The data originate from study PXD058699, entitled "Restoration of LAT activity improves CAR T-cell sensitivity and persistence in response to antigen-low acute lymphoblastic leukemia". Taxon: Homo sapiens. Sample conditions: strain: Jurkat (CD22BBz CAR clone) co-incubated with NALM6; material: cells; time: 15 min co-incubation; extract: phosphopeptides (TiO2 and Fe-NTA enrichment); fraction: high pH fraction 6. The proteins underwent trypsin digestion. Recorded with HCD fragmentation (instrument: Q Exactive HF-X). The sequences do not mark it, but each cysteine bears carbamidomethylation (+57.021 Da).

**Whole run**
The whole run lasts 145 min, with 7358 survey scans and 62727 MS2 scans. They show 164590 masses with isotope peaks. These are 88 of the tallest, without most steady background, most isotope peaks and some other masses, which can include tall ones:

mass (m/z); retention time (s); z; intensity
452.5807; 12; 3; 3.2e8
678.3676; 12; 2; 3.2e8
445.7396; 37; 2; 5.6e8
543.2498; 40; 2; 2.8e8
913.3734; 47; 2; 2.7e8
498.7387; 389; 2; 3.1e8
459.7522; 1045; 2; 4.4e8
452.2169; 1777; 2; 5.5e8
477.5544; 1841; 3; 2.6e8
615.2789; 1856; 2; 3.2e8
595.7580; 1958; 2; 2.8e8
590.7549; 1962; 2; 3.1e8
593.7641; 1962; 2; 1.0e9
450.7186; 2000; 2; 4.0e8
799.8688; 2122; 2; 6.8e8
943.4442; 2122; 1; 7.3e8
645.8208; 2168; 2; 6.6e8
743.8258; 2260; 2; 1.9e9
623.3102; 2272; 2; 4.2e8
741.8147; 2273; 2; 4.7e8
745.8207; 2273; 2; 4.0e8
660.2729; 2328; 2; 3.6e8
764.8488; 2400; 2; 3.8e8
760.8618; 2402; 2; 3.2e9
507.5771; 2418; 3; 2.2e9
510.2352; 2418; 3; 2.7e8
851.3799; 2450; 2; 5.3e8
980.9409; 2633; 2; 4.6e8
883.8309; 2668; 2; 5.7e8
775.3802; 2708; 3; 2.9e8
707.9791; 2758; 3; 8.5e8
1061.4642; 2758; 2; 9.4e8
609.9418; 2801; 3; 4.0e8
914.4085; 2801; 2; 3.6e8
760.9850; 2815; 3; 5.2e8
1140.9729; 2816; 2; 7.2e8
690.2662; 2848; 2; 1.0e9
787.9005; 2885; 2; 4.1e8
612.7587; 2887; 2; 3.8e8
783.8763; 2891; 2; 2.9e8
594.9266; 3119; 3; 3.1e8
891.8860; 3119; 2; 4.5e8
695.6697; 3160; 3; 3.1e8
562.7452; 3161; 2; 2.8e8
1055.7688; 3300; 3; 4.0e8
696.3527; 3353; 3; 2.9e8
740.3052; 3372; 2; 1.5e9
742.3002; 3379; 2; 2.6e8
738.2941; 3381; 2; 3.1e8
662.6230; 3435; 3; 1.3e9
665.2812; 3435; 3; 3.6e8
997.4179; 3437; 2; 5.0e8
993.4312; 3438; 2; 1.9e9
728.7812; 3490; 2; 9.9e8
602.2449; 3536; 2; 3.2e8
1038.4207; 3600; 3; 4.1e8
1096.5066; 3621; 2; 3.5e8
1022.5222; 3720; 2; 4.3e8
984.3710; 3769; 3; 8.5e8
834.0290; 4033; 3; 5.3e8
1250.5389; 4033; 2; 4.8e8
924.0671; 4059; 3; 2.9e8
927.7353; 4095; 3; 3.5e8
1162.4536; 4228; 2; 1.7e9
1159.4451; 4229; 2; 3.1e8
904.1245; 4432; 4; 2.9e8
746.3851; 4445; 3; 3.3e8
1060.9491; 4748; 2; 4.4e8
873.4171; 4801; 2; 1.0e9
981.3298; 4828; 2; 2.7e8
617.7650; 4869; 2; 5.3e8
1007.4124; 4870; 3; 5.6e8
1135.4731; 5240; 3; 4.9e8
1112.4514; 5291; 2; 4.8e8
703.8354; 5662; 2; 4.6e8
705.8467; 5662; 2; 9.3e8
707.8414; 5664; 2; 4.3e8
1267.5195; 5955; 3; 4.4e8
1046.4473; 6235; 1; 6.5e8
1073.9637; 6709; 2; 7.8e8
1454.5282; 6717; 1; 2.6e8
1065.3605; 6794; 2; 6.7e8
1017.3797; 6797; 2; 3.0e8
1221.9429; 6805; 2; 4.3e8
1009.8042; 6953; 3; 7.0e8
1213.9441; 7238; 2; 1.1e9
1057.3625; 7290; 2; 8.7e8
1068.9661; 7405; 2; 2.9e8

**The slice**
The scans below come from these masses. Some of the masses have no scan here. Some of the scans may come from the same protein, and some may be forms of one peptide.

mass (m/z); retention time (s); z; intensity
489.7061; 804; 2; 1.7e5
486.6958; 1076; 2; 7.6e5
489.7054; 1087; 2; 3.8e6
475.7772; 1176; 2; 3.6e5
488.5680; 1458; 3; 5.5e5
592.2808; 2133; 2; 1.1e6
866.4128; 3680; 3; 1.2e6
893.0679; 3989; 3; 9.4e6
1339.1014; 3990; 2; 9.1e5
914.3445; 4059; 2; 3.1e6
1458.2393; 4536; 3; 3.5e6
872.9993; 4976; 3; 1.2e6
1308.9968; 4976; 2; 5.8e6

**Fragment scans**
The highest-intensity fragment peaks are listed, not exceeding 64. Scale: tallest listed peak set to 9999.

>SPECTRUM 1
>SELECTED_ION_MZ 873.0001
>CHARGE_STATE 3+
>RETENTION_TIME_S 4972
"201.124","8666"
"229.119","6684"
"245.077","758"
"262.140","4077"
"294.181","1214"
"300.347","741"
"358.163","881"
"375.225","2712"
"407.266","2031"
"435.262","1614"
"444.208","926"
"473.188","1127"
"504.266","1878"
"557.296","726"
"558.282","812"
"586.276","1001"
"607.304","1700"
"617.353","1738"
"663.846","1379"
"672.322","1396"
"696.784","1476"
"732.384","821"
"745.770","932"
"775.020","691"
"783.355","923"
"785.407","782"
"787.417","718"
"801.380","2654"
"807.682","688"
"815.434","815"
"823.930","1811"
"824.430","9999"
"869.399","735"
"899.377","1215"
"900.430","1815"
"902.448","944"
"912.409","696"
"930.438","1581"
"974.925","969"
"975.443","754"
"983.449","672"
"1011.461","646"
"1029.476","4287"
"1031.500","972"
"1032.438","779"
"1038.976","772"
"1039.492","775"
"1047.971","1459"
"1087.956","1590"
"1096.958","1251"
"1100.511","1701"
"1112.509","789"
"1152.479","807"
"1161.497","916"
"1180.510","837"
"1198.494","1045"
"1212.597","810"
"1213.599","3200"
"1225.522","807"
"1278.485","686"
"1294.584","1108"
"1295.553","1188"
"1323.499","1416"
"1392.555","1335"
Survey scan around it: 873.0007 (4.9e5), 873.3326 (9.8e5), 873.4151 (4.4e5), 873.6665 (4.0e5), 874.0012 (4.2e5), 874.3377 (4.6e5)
Explained peaks: 262.14 (y2 +DK), 375.23 (y3 +I), 504.27 (y4 +E), 617.35 (y5 +L), 732.38 (y6 +D), 899.38 (y7 +S(+79.97)), 229.12 (b2 +VE), 358.16 (b3 +E), 473.19 (b4 +D), 586.28 (b5 +L), 785.41 (b7 +KA), 900.43 (b8 +D), 1029.48 (b9 +E), 930.44 (y8-H3PO4), 745.77 (y12-H3PO4 2+), 1011.46 (b9-H2O), 201.12 (a2), 558.28 (a5), 444.21 (int(KADE))
Putative peptide: VEEDLKADEPS(+79.97)S(+79.97)EES(+79.97)DLEIDK - 98%
Protein: Hsc70-interacting protein (ST13, P50502) (or a close relative)

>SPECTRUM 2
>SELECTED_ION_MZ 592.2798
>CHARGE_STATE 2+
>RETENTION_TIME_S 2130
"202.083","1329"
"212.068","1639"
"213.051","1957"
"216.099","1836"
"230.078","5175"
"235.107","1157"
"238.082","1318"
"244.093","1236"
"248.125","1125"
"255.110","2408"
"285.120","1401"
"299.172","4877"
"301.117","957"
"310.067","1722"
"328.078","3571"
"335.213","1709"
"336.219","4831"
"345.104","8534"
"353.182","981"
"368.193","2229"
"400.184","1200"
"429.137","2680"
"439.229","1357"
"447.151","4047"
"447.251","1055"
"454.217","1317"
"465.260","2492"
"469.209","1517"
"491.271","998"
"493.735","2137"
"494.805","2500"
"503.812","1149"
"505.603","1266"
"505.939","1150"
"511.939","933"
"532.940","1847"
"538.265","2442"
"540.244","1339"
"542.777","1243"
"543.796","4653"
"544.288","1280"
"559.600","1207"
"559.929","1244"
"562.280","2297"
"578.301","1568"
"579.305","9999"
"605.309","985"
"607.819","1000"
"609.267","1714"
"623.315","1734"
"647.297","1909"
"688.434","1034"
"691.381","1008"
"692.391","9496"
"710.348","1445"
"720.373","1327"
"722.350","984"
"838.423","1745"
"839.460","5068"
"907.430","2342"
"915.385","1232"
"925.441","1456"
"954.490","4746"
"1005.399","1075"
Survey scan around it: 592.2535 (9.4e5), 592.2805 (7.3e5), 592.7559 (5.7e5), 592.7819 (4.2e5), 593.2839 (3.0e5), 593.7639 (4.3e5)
Explained peaks: 336.22 (y3 +GQK(+4.03)), 465.26 (y4 +E), 579.31 (y5 +N), 692.39 (y6 +I), 839.46 (y7 +F), 954.49 (y8 +D), 230.08 (b2 +DN), 345.10 (b3 +D), 447.25 (y4-H2O), 562.28 (y5-NH3), 212.07 (b2-H2O), 213.05 (b2-NH3), 328.08 (b3-NH3), 202.08 (a2), 216.10 (int(NE-CO)), 244.09 (int(NE)), 301.12 (int(NEG))
Putative peptide: DNDFINEGQK(+4.03) - 50% / DNDFLNEGQK(+4.03) - 50%
Leucine and isoleucine cannot be told apart here.
Protein: Phosphatidylinositol 5-phosphate 4-kinase type-2 alpha (PIP4K2A, P48426) (or a close relative)

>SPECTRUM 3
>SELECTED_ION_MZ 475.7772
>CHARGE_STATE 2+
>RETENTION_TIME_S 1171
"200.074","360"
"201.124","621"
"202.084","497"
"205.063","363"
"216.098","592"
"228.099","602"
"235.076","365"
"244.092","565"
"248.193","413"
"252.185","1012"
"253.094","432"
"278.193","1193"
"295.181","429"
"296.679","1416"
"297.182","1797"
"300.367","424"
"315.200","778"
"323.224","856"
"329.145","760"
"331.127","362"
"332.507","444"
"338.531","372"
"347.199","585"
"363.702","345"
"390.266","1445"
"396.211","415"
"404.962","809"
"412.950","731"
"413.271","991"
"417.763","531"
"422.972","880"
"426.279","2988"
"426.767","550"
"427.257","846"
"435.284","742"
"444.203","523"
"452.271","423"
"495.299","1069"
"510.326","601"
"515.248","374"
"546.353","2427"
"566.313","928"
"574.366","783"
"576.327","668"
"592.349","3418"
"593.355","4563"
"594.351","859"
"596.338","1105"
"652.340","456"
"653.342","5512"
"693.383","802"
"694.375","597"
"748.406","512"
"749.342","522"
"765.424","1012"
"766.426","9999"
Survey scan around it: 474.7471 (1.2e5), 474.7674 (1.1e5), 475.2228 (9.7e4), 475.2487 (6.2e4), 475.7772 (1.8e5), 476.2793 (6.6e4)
Explained peaks: 252.19 (y2 +TK(+4.03)), 323.22 (y3 +A), 452.27 (y4 +E), 566.31 (y5 +N), 653.34 (y6 +S), 766.43 (y7 +L), 748.41 (y7-H2O), 331.13 (int(SNE))
Putative peptide: AILSNEATK(+4.03) - 99%
Protein: Ubiquitin-like modifier-activating enzyme 6 (UBA6, A0AVT1)

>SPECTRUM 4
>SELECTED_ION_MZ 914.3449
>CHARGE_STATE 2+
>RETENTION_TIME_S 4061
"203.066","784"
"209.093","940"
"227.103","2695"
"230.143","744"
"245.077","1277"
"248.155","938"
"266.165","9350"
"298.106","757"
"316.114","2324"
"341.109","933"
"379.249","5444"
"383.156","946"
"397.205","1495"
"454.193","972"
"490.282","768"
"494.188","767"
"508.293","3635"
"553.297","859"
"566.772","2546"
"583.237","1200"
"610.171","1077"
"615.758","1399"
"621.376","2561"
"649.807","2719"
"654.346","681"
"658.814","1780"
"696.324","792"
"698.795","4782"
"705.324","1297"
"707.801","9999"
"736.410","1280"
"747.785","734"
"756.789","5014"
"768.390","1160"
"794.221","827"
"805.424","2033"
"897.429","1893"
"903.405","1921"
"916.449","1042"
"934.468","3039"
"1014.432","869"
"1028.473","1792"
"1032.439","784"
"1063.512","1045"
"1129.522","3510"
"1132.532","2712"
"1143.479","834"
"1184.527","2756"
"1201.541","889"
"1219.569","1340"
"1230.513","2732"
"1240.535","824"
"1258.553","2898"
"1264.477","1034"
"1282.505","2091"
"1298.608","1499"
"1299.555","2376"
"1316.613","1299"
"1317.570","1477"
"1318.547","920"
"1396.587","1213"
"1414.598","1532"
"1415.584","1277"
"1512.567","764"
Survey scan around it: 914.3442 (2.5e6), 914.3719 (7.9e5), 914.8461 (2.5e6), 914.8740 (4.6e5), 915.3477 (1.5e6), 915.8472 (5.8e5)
Explained peaks: 266.17 (y2 +DK(+4.03)), 379.25 (y3 +I), 508.29 (y4 +E), 621.38 (y5 +L), 736.41 (y6 +D), 903.41 (y7 +S(+79.97)), 1032.44 (y8 +E), 1512.57 (y12), 756.79 (y12 2+), 316.11 (b3 +ADE), 248.16 (y2-H2O), 490.28 (y4-H2O), 805.42 (y7-H3PO4), 934.47 (y8-H3PO4), 1014.43 (y8-H2O), 1063.51 (y9-H3PO4), 1143.48 (y9-H2O), 1230.51 (y10-H3PO4), 615.76 (y10-H3PO4 2+), 1414.60 (y12-H3PO4), 707.80 (y12-H3PO4 2+), 747.79 (y12-H2O 2+), 298.11 (b3-H2O), 209.09 (int(EP-H2O)), 227.10 (int(EP)), 245.08 (int(DE))
Putative peptide: ADEPSS(+79.97)EES(+79.97)DLEIDK(+4.03) - 95%
Protein: Hsc70-interacting protein (ST13, P50502) (or a close relative)

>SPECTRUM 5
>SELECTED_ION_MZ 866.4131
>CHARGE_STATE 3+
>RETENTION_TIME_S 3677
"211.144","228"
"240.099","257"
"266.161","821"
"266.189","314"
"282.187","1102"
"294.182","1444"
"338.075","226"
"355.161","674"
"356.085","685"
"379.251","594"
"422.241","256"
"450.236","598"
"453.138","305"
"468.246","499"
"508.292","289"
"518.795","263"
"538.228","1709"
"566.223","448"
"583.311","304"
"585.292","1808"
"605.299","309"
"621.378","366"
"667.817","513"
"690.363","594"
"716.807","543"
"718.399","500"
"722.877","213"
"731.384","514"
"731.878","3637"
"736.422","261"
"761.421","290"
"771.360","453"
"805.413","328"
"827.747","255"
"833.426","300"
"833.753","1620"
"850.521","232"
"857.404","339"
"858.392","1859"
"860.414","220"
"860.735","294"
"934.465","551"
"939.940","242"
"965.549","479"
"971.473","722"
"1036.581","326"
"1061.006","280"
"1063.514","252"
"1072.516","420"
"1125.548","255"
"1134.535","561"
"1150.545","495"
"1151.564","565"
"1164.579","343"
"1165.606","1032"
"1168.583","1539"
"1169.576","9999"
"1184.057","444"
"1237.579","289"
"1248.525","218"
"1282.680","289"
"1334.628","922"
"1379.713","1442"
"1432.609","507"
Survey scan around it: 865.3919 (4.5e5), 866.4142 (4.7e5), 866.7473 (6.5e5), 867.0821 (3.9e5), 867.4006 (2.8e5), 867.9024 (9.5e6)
Compared with scan 4, this peptide measures about 769.54 Da heavier. The peaks in common include that scan's y2, y3, y4 and y5.
Explained peaks: 266.16 (y2 +DK(+4.03)), 379.25 (y3 +I), 508.29 (y4 +E), 621.38 (y5 +L), 1248.53 (y10), 1432.61 (y12 +PS), 716.81 (y12 2+), 718.40 (b6), 850.52 (b7 +K(+4.03)), 1036.58 (b9 +AD), 518.80 (b9 2+), 583.31 (b10 2+ +E), 934.47 (y8-H3PO4), 1063.51 (y9-H3PO4), 1150.55 (y10-H3PO4), 1237.58 (y11-H3PO4), 1334.63 (y12-H3PO4), 667.82 (y12-H3PO4 2+), 1134.54 (y20-H3PO4 2+), 1184.06 (y21-H3PO4 2+), 939.94 (b17-H3PO4 2+), 1061.01 (b19-H3PO4 2+), 833.75 (prec-H3PO4 3+), 860.41 (prec-H2O 3+), 860.74 (prec-NH3 3+)
Putative peptide: K(+4.03)VEEDLK(+4.03)ADEPSSEES(+79.97)DLEIDK(+4.03) - 95%
Protein: Hsc70-interacting protein (ST13, P50502) (or a close relative)

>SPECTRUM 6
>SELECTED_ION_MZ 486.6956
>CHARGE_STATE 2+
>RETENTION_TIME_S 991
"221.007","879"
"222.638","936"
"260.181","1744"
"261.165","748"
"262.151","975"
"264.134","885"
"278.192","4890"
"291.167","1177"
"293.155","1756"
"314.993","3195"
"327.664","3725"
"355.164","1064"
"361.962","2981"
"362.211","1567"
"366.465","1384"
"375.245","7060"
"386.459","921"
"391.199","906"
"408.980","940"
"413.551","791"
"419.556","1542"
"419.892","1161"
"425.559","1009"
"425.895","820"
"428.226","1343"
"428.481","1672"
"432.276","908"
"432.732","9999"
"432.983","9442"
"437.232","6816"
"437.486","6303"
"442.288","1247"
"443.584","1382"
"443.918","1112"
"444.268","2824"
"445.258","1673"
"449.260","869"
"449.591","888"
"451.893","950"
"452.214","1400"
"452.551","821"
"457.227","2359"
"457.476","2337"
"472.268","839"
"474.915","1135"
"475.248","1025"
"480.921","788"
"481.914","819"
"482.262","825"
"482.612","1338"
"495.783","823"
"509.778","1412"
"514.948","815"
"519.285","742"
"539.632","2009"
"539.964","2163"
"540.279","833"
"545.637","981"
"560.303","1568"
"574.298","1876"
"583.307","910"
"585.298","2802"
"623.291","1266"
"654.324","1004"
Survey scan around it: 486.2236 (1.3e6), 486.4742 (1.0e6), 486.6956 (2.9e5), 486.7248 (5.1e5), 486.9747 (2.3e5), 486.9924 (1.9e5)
Explained peaks: 262.15 (y2 +SR), 391.20 (y3 +E), 585.30 (y5 +PP), 293.16 (y5 2+), 654.32 (y6-H3PO4), 327.66 (y6-H3PO4 2+)
Putative peptide: GYS(+79.97)PPESR - 65% / something unlisted - 35%
Protein: Isoform 3 of E3 ubiquitin-protein ligase TRIP12 (TRIP12, Q14669-3), if the peptide is right

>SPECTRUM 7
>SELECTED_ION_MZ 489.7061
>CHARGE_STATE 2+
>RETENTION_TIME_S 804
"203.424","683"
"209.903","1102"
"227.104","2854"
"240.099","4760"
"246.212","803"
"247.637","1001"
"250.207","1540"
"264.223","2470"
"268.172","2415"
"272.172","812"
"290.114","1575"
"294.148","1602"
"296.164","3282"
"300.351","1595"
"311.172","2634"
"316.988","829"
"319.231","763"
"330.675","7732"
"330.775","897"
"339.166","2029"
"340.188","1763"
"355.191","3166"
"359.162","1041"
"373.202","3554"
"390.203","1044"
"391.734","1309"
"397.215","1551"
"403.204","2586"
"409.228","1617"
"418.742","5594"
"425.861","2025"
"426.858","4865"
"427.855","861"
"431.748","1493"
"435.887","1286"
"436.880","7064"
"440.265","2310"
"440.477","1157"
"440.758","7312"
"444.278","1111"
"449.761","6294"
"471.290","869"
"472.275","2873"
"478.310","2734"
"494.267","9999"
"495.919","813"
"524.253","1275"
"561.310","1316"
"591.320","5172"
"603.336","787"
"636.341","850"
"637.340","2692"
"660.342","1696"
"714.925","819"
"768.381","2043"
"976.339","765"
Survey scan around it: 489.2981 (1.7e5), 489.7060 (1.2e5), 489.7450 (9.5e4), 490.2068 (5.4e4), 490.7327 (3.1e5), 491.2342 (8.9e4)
Explained peaks: 268.17 (y2 +SR(+6.02)), 397.22 (y3 +E), 494.27 (y4 +P), 247.64 (y4 2+), 591.32 (y5 +P), 296.16 (y5 2+), 660.34 (y6-H3PO4), 330.68 (y6-H3PO4 2+), 290.11 (b3-H3PO4)
Putative peptide: GYS(+79.97)PPESR(+6.02) - 98%
Protein: Isoform 3 of E3 ubiquitin-protein ligase TRIP12 (TRIP12, Q14669-3)

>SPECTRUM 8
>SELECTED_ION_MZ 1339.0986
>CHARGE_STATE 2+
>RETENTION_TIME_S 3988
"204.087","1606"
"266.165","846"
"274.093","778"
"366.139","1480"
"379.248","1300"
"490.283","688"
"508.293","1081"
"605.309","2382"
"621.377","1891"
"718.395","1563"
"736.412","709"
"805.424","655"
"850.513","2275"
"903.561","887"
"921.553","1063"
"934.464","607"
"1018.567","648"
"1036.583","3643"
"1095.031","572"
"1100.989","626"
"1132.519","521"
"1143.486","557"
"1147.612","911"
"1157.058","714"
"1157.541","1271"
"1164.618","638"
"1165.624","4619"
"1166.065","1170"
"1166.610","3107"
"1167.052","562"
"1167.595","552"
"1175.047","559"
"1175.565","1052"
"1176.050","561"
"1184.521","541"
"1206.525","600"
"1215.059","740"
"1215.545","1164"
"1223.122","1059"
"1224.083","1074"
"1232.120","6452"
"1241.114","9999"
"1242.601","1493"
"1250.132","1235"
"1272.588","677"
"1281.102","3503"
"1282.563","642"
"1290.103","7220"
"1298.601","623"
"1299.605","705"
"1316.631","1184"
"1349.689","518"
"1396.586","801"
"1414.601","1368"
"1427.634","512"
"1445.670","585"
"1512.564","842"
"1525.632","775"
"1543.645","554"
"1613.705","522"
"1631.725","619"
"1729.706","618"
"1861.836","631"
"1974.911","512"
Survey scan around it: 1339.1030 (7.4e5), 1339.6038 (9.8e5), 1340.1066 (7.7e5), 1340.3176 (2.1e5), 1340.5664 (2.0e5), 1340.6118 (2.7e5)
Relative to scan 5, this peptide measures about 79.97 Da heavier. Recurring here: that scan's b6, b7, b9, y2, y3, y4 and y5. Shifted by that mass: scan 5's y12 to 1512.56.
Explained peaks: 266.17 (y2 +DK(+4.03)), 379.25 (y3 +I), 508.29 (y4 +E), 621.38 (y5 +L), 736.41 (y6 +D), 1512.56 (y12), 490.28 (b4), 605.31 (b5 +D), 718.40 (b6 +L), 850.51 (b7 +K(+4.03)), 921.55 (b8 +A), 1036.58 (b9 +D), 1165.62 (b10 +E), 1206.53 (b20 2+), 805.42 (y7-H3PO4), 934.46 (y8-H3PO4), 1143.49 (y9-H2O), 1414.60 (y12-H3PO4), 1543.65 (y13-H3PO4), 1729.71 (y15-H3PO4), 1861.84 (y16-H3PO4), 1974.91 (y17-H3PO4), 1018.57 (b9-H2O), 1147.61 (b10-H2O), 1100.99 (b19-H3PO4 2+), 1157.54 (b20-H3PO4 2+), 1215.06 (b21-H3PO4 2+), 1290.10 (prec-H3PO4 2+)
Putative peptide: K(+4.03)VEEDLK(+4.03)ADEPSS(+79.97)EES(+79.97)DLEIDK(+4.03) - 75% / K(+4.03)VEEDLK(+4.03)ADEPS(+79.97)SEES(+79.97)DLEIDK(+4.03) - 20%
The fragments leave the site open.
Protein: Hsc70-interacting protein (ST13, P50502) (or a close relative)

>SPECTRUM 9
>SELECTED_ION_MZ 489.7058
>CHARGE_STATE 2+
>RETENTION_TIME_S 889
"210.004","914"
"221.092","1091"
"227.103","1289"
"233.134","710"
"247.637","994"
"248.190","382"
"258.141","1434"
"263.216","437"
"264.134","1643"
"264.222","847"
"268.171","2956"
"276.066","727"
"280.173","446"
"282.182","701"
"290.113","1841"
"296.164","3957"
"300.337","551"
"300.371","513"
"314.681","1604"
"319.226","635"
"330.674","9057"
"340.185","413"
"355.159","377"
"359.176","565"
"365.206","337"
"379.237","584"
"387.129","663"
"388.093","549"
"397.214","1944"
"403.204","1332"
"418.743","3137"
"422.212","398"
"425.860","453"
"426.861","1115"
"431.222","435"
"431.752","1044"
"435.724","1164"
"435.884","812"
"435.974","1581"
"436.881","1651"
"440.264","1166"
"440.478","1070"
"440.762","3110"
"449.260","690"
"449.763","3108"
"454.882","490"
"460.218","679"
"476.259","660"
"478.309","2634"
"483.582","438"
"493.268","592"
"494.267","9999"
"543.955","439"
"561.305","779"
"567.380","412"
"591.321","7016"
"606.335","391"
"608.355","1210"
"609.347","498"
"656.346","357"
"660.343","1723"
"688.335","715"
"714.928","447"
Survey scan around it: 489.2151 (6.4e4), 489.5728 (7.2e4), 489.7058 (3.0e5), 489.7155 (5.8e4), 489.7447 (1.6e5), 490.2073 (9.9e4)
The same precursor as scan 7. Shared peaks include scan 7's y2, y3, y4, y4 2+, y5 and y5 2+.
Explained peaks: 268.17 (y2 +SR(+6.02)), 397.21 (y3 +E), 494.27 (y4 +P), 247.64 (y4 2+), 591.32 (y5 +P), 296.16 (y5 2+), 221.09 (b2 +GY), 388.09 (b3 +S(+79.97)), 476.26 (y4-H2O), 660.34 (y6-H3PO4), 330.67 (y6-H3PO4 2+), 290.11 (b3-H3PO4), 227.10 (int(PE))
Putative peptide: GYS(+79.97)PPESR(+6.02) - 99%
Protein: Isoform 3 of E3 ubiquitin-protein ligase TRIP12 (TRIP12, Q14669-3)

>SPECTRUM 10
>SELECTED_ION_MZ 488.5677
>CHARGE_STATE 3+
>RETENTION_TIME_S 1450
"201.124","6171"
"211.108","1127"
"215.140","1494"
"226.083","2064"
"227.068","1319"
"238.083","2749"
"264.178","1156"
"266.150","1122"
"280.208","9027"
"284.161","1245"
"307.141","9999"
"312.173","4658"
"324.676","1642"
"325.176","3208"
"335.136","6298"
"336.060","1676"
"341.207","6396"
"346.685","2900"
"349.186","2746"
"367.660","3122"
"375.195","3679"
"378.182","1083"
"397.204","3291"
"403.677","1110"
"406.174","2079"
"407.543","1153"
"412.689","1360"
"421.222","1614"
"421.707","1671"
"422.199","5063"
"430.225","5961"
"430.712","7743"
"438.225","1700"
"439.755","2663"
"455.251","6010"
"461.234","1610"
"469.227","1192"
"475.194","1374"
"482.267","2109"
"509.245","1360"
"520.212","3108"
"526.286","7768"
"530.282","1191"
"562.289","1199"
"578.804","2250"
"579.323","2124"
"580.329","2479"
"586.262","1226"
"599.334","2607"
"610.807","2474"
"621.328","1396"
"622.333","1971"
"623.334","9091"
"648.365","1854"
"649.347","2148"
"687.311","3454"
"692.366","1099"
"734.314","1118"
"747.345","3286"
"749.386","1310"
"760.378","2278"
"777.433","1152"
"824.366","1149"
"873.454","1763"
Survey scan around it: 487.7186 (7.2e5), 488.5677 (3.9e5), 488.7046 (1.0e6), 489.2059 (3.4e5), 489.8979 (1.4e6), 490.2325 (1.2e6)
Explained peaks: 586.26 (y4), 687.31 (y5 +T), 824.37 (y6 +H), 412.69 (y6 2+), 469.23 (y7 2+ +L), 562.29 (y9 2+ +SV), 610.81 (y10 2+ +P), 407.54 (y10 3+), 264.18 (y2-CH4SO), 403.68 (y6-H2O 2+), 873.45 (y7-CH4SO), 530.28 (y9-CH4SO 2+), 578.80 (y10-CH4SO 2+), 226.08 (b2-H2O), 227.07 (b2-NH3), 509.25 (b5-H2O), 430.71 (b8-H2O 2+)
Putative peptide: QDPSVLHTEEM(+15.99)R(+6.02) - 75% / something unlisted - 25%
Protein: Hsc70-interacting protein (ST13, P50502) (or a close relative), if the peptide is right

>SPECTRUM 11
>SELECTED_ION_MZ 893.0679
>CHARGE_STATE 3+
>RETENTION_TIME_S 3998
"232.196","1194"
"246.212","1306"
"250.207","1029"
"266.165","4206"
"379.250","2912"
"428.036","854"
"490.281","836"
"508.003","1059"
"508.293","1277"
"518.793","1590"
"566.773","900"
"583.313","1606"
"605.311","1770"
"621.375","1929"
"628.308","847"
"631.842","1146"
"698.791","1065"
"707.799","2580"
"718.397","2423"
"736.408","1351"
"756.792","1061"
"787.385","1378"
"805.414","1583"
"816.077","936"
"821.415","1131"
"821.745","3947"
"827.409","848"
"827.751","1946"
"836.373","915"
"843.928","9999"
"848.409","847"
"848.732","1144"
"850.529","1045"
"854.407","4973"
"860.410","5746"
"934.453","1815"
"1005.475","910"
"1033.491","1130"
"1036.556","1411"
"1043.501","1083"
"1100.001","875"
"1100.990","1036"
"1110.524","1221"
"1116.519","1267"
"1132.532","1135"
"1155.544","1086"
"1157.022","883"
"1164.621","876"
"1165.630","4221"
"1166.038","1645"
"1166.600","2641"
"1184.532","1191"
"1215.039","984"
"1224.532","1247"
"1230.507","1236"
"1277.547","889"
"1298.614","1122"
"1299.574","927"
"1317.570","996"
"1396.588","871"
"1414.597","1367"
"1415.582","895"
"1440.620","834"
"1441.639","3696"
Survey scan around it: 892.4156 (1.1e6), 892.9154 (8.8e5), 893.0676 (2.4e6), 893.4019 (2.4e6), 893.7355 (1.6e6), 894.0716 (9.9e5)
Relative to scan 5, the neutral mass is about 79.96 Da heavier. Recurring here: scan 5's b6, b9 2+, b10 2+, y2, y3, y4 and y5. Shifted by that mass, divided by the ion's charge: that scan's y12 2+ to 756.79.
Explained peaks: 266.17 (y2 +DK(+4.03)), 379.25 (y3 +I), 508.29 (y4 +E), 621.38 (y5 +L), 736.41 (y6 +D), 756.79 (y12 2+), 232.20 (b2 +K(+4.03)V), 490.28 (b4 +EE), 605.31 (b5 +D), 718.40 (b6 +L), 518.79 (b9 2+ +K(+4.03)AD), 1165.63 (b10 +E), 583.31 (b10 2+), 631.84 (b11 2+ +P), 805.41 (y7-H3PO4), 1230.51 (y10-H3PO4), 1414.60 (y12-H3PO4), 707.80 (y12-H3PO4 2+), 1100.99 (b19-H3PO4 2+), 1215.04 (b21-H3PO4 2+), 860.41 (prec-H3PO4 3+), 246.21 (int(LK(+4.03)))
Putative peptide: K(+4.03)VEEDLK(+4.03)ADEPSS(+79.97)EES(+79.97)DLEIDK(+4.03) - 80% / K(+4.03)VEEDLK(+4.03)ADEPS(+79.97)SEES(+79.97)DLEIDK(+4.03) - 20%
The fragments leave the site open.
Protein: Hsc70-interacting protein (ST13, P50502) (or a close relative)

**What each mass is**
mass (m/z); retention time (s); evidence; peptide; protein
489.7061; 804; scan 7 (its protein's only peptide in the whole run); GYS(+79.97)PPESR(+6.02); TRIP12 (rests on one peptide)
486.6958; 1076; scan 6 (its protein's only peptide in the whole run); GYS(+79.97)PPESR (uncertain); TRIP12, if the peptide is right (rests on one peptide)
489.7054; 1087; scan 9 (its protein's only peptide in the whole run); GYS(+79.97)PPESR(+6.02); TRIP12 (rests on one peptide)
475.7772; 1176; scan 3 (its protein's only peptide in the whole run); AILSNEATK(+4.03); UBA6 (rests on one peptide)
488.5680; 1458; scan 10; QDPSVLHTEEM(+15.99)R(+6.02) (uncertain); ST13 (or a close relative), if the peptide is right
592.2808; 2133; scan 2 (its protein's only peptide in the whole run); DNDFINEGQK(+4.03) (I or L uncertain); PIP4K2A (or a close relative) (rests on one peptide)
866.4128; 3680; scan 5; K(+4.03)VEEDLK(+4.03)ADEPSSEES(+79.97)DLEIDK(+4.03); ST13 (or a close relative)
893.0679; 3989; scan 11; K(+4.03)VEEDLK(+4.03)ADEPSS(+79.97)EES(+79.97)DLEIDK(+4.03) (site uncertain); ST13 (or a close relative)
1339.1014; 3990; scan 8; K(+4.03)VEEDLK(+4.03)ADEPSS(+79.97)EES(+79.97)DLEIDK(+4.03) (site uncertain); ST13 (or a close relative)
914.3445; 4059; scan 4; ADEPSS(+79.97)EES(+79.97)DLEIDK(+4.03); ST13 (or a close relative)
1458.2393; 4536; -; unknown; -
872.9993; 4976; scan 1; VEEDLKADEPS(+79.97)S(+79.97)EES(+79.97)DLEIDK; ST13 (or a close relative)
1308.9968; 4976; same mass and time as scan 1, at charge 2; VEEDLKADEPS(+79.97)S(+79.97)EES(+79.97)DLEIDK; ST13 (or a close relative)

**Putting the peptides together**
- Scans 1, 4, 5, 8 and 11: 3 peptides of Hsc70-interacting protein (ST13, P50502). These scans cover residues 64-85 of its 369 residues. Each could also come from a close relative. Scan 10 may belong here too.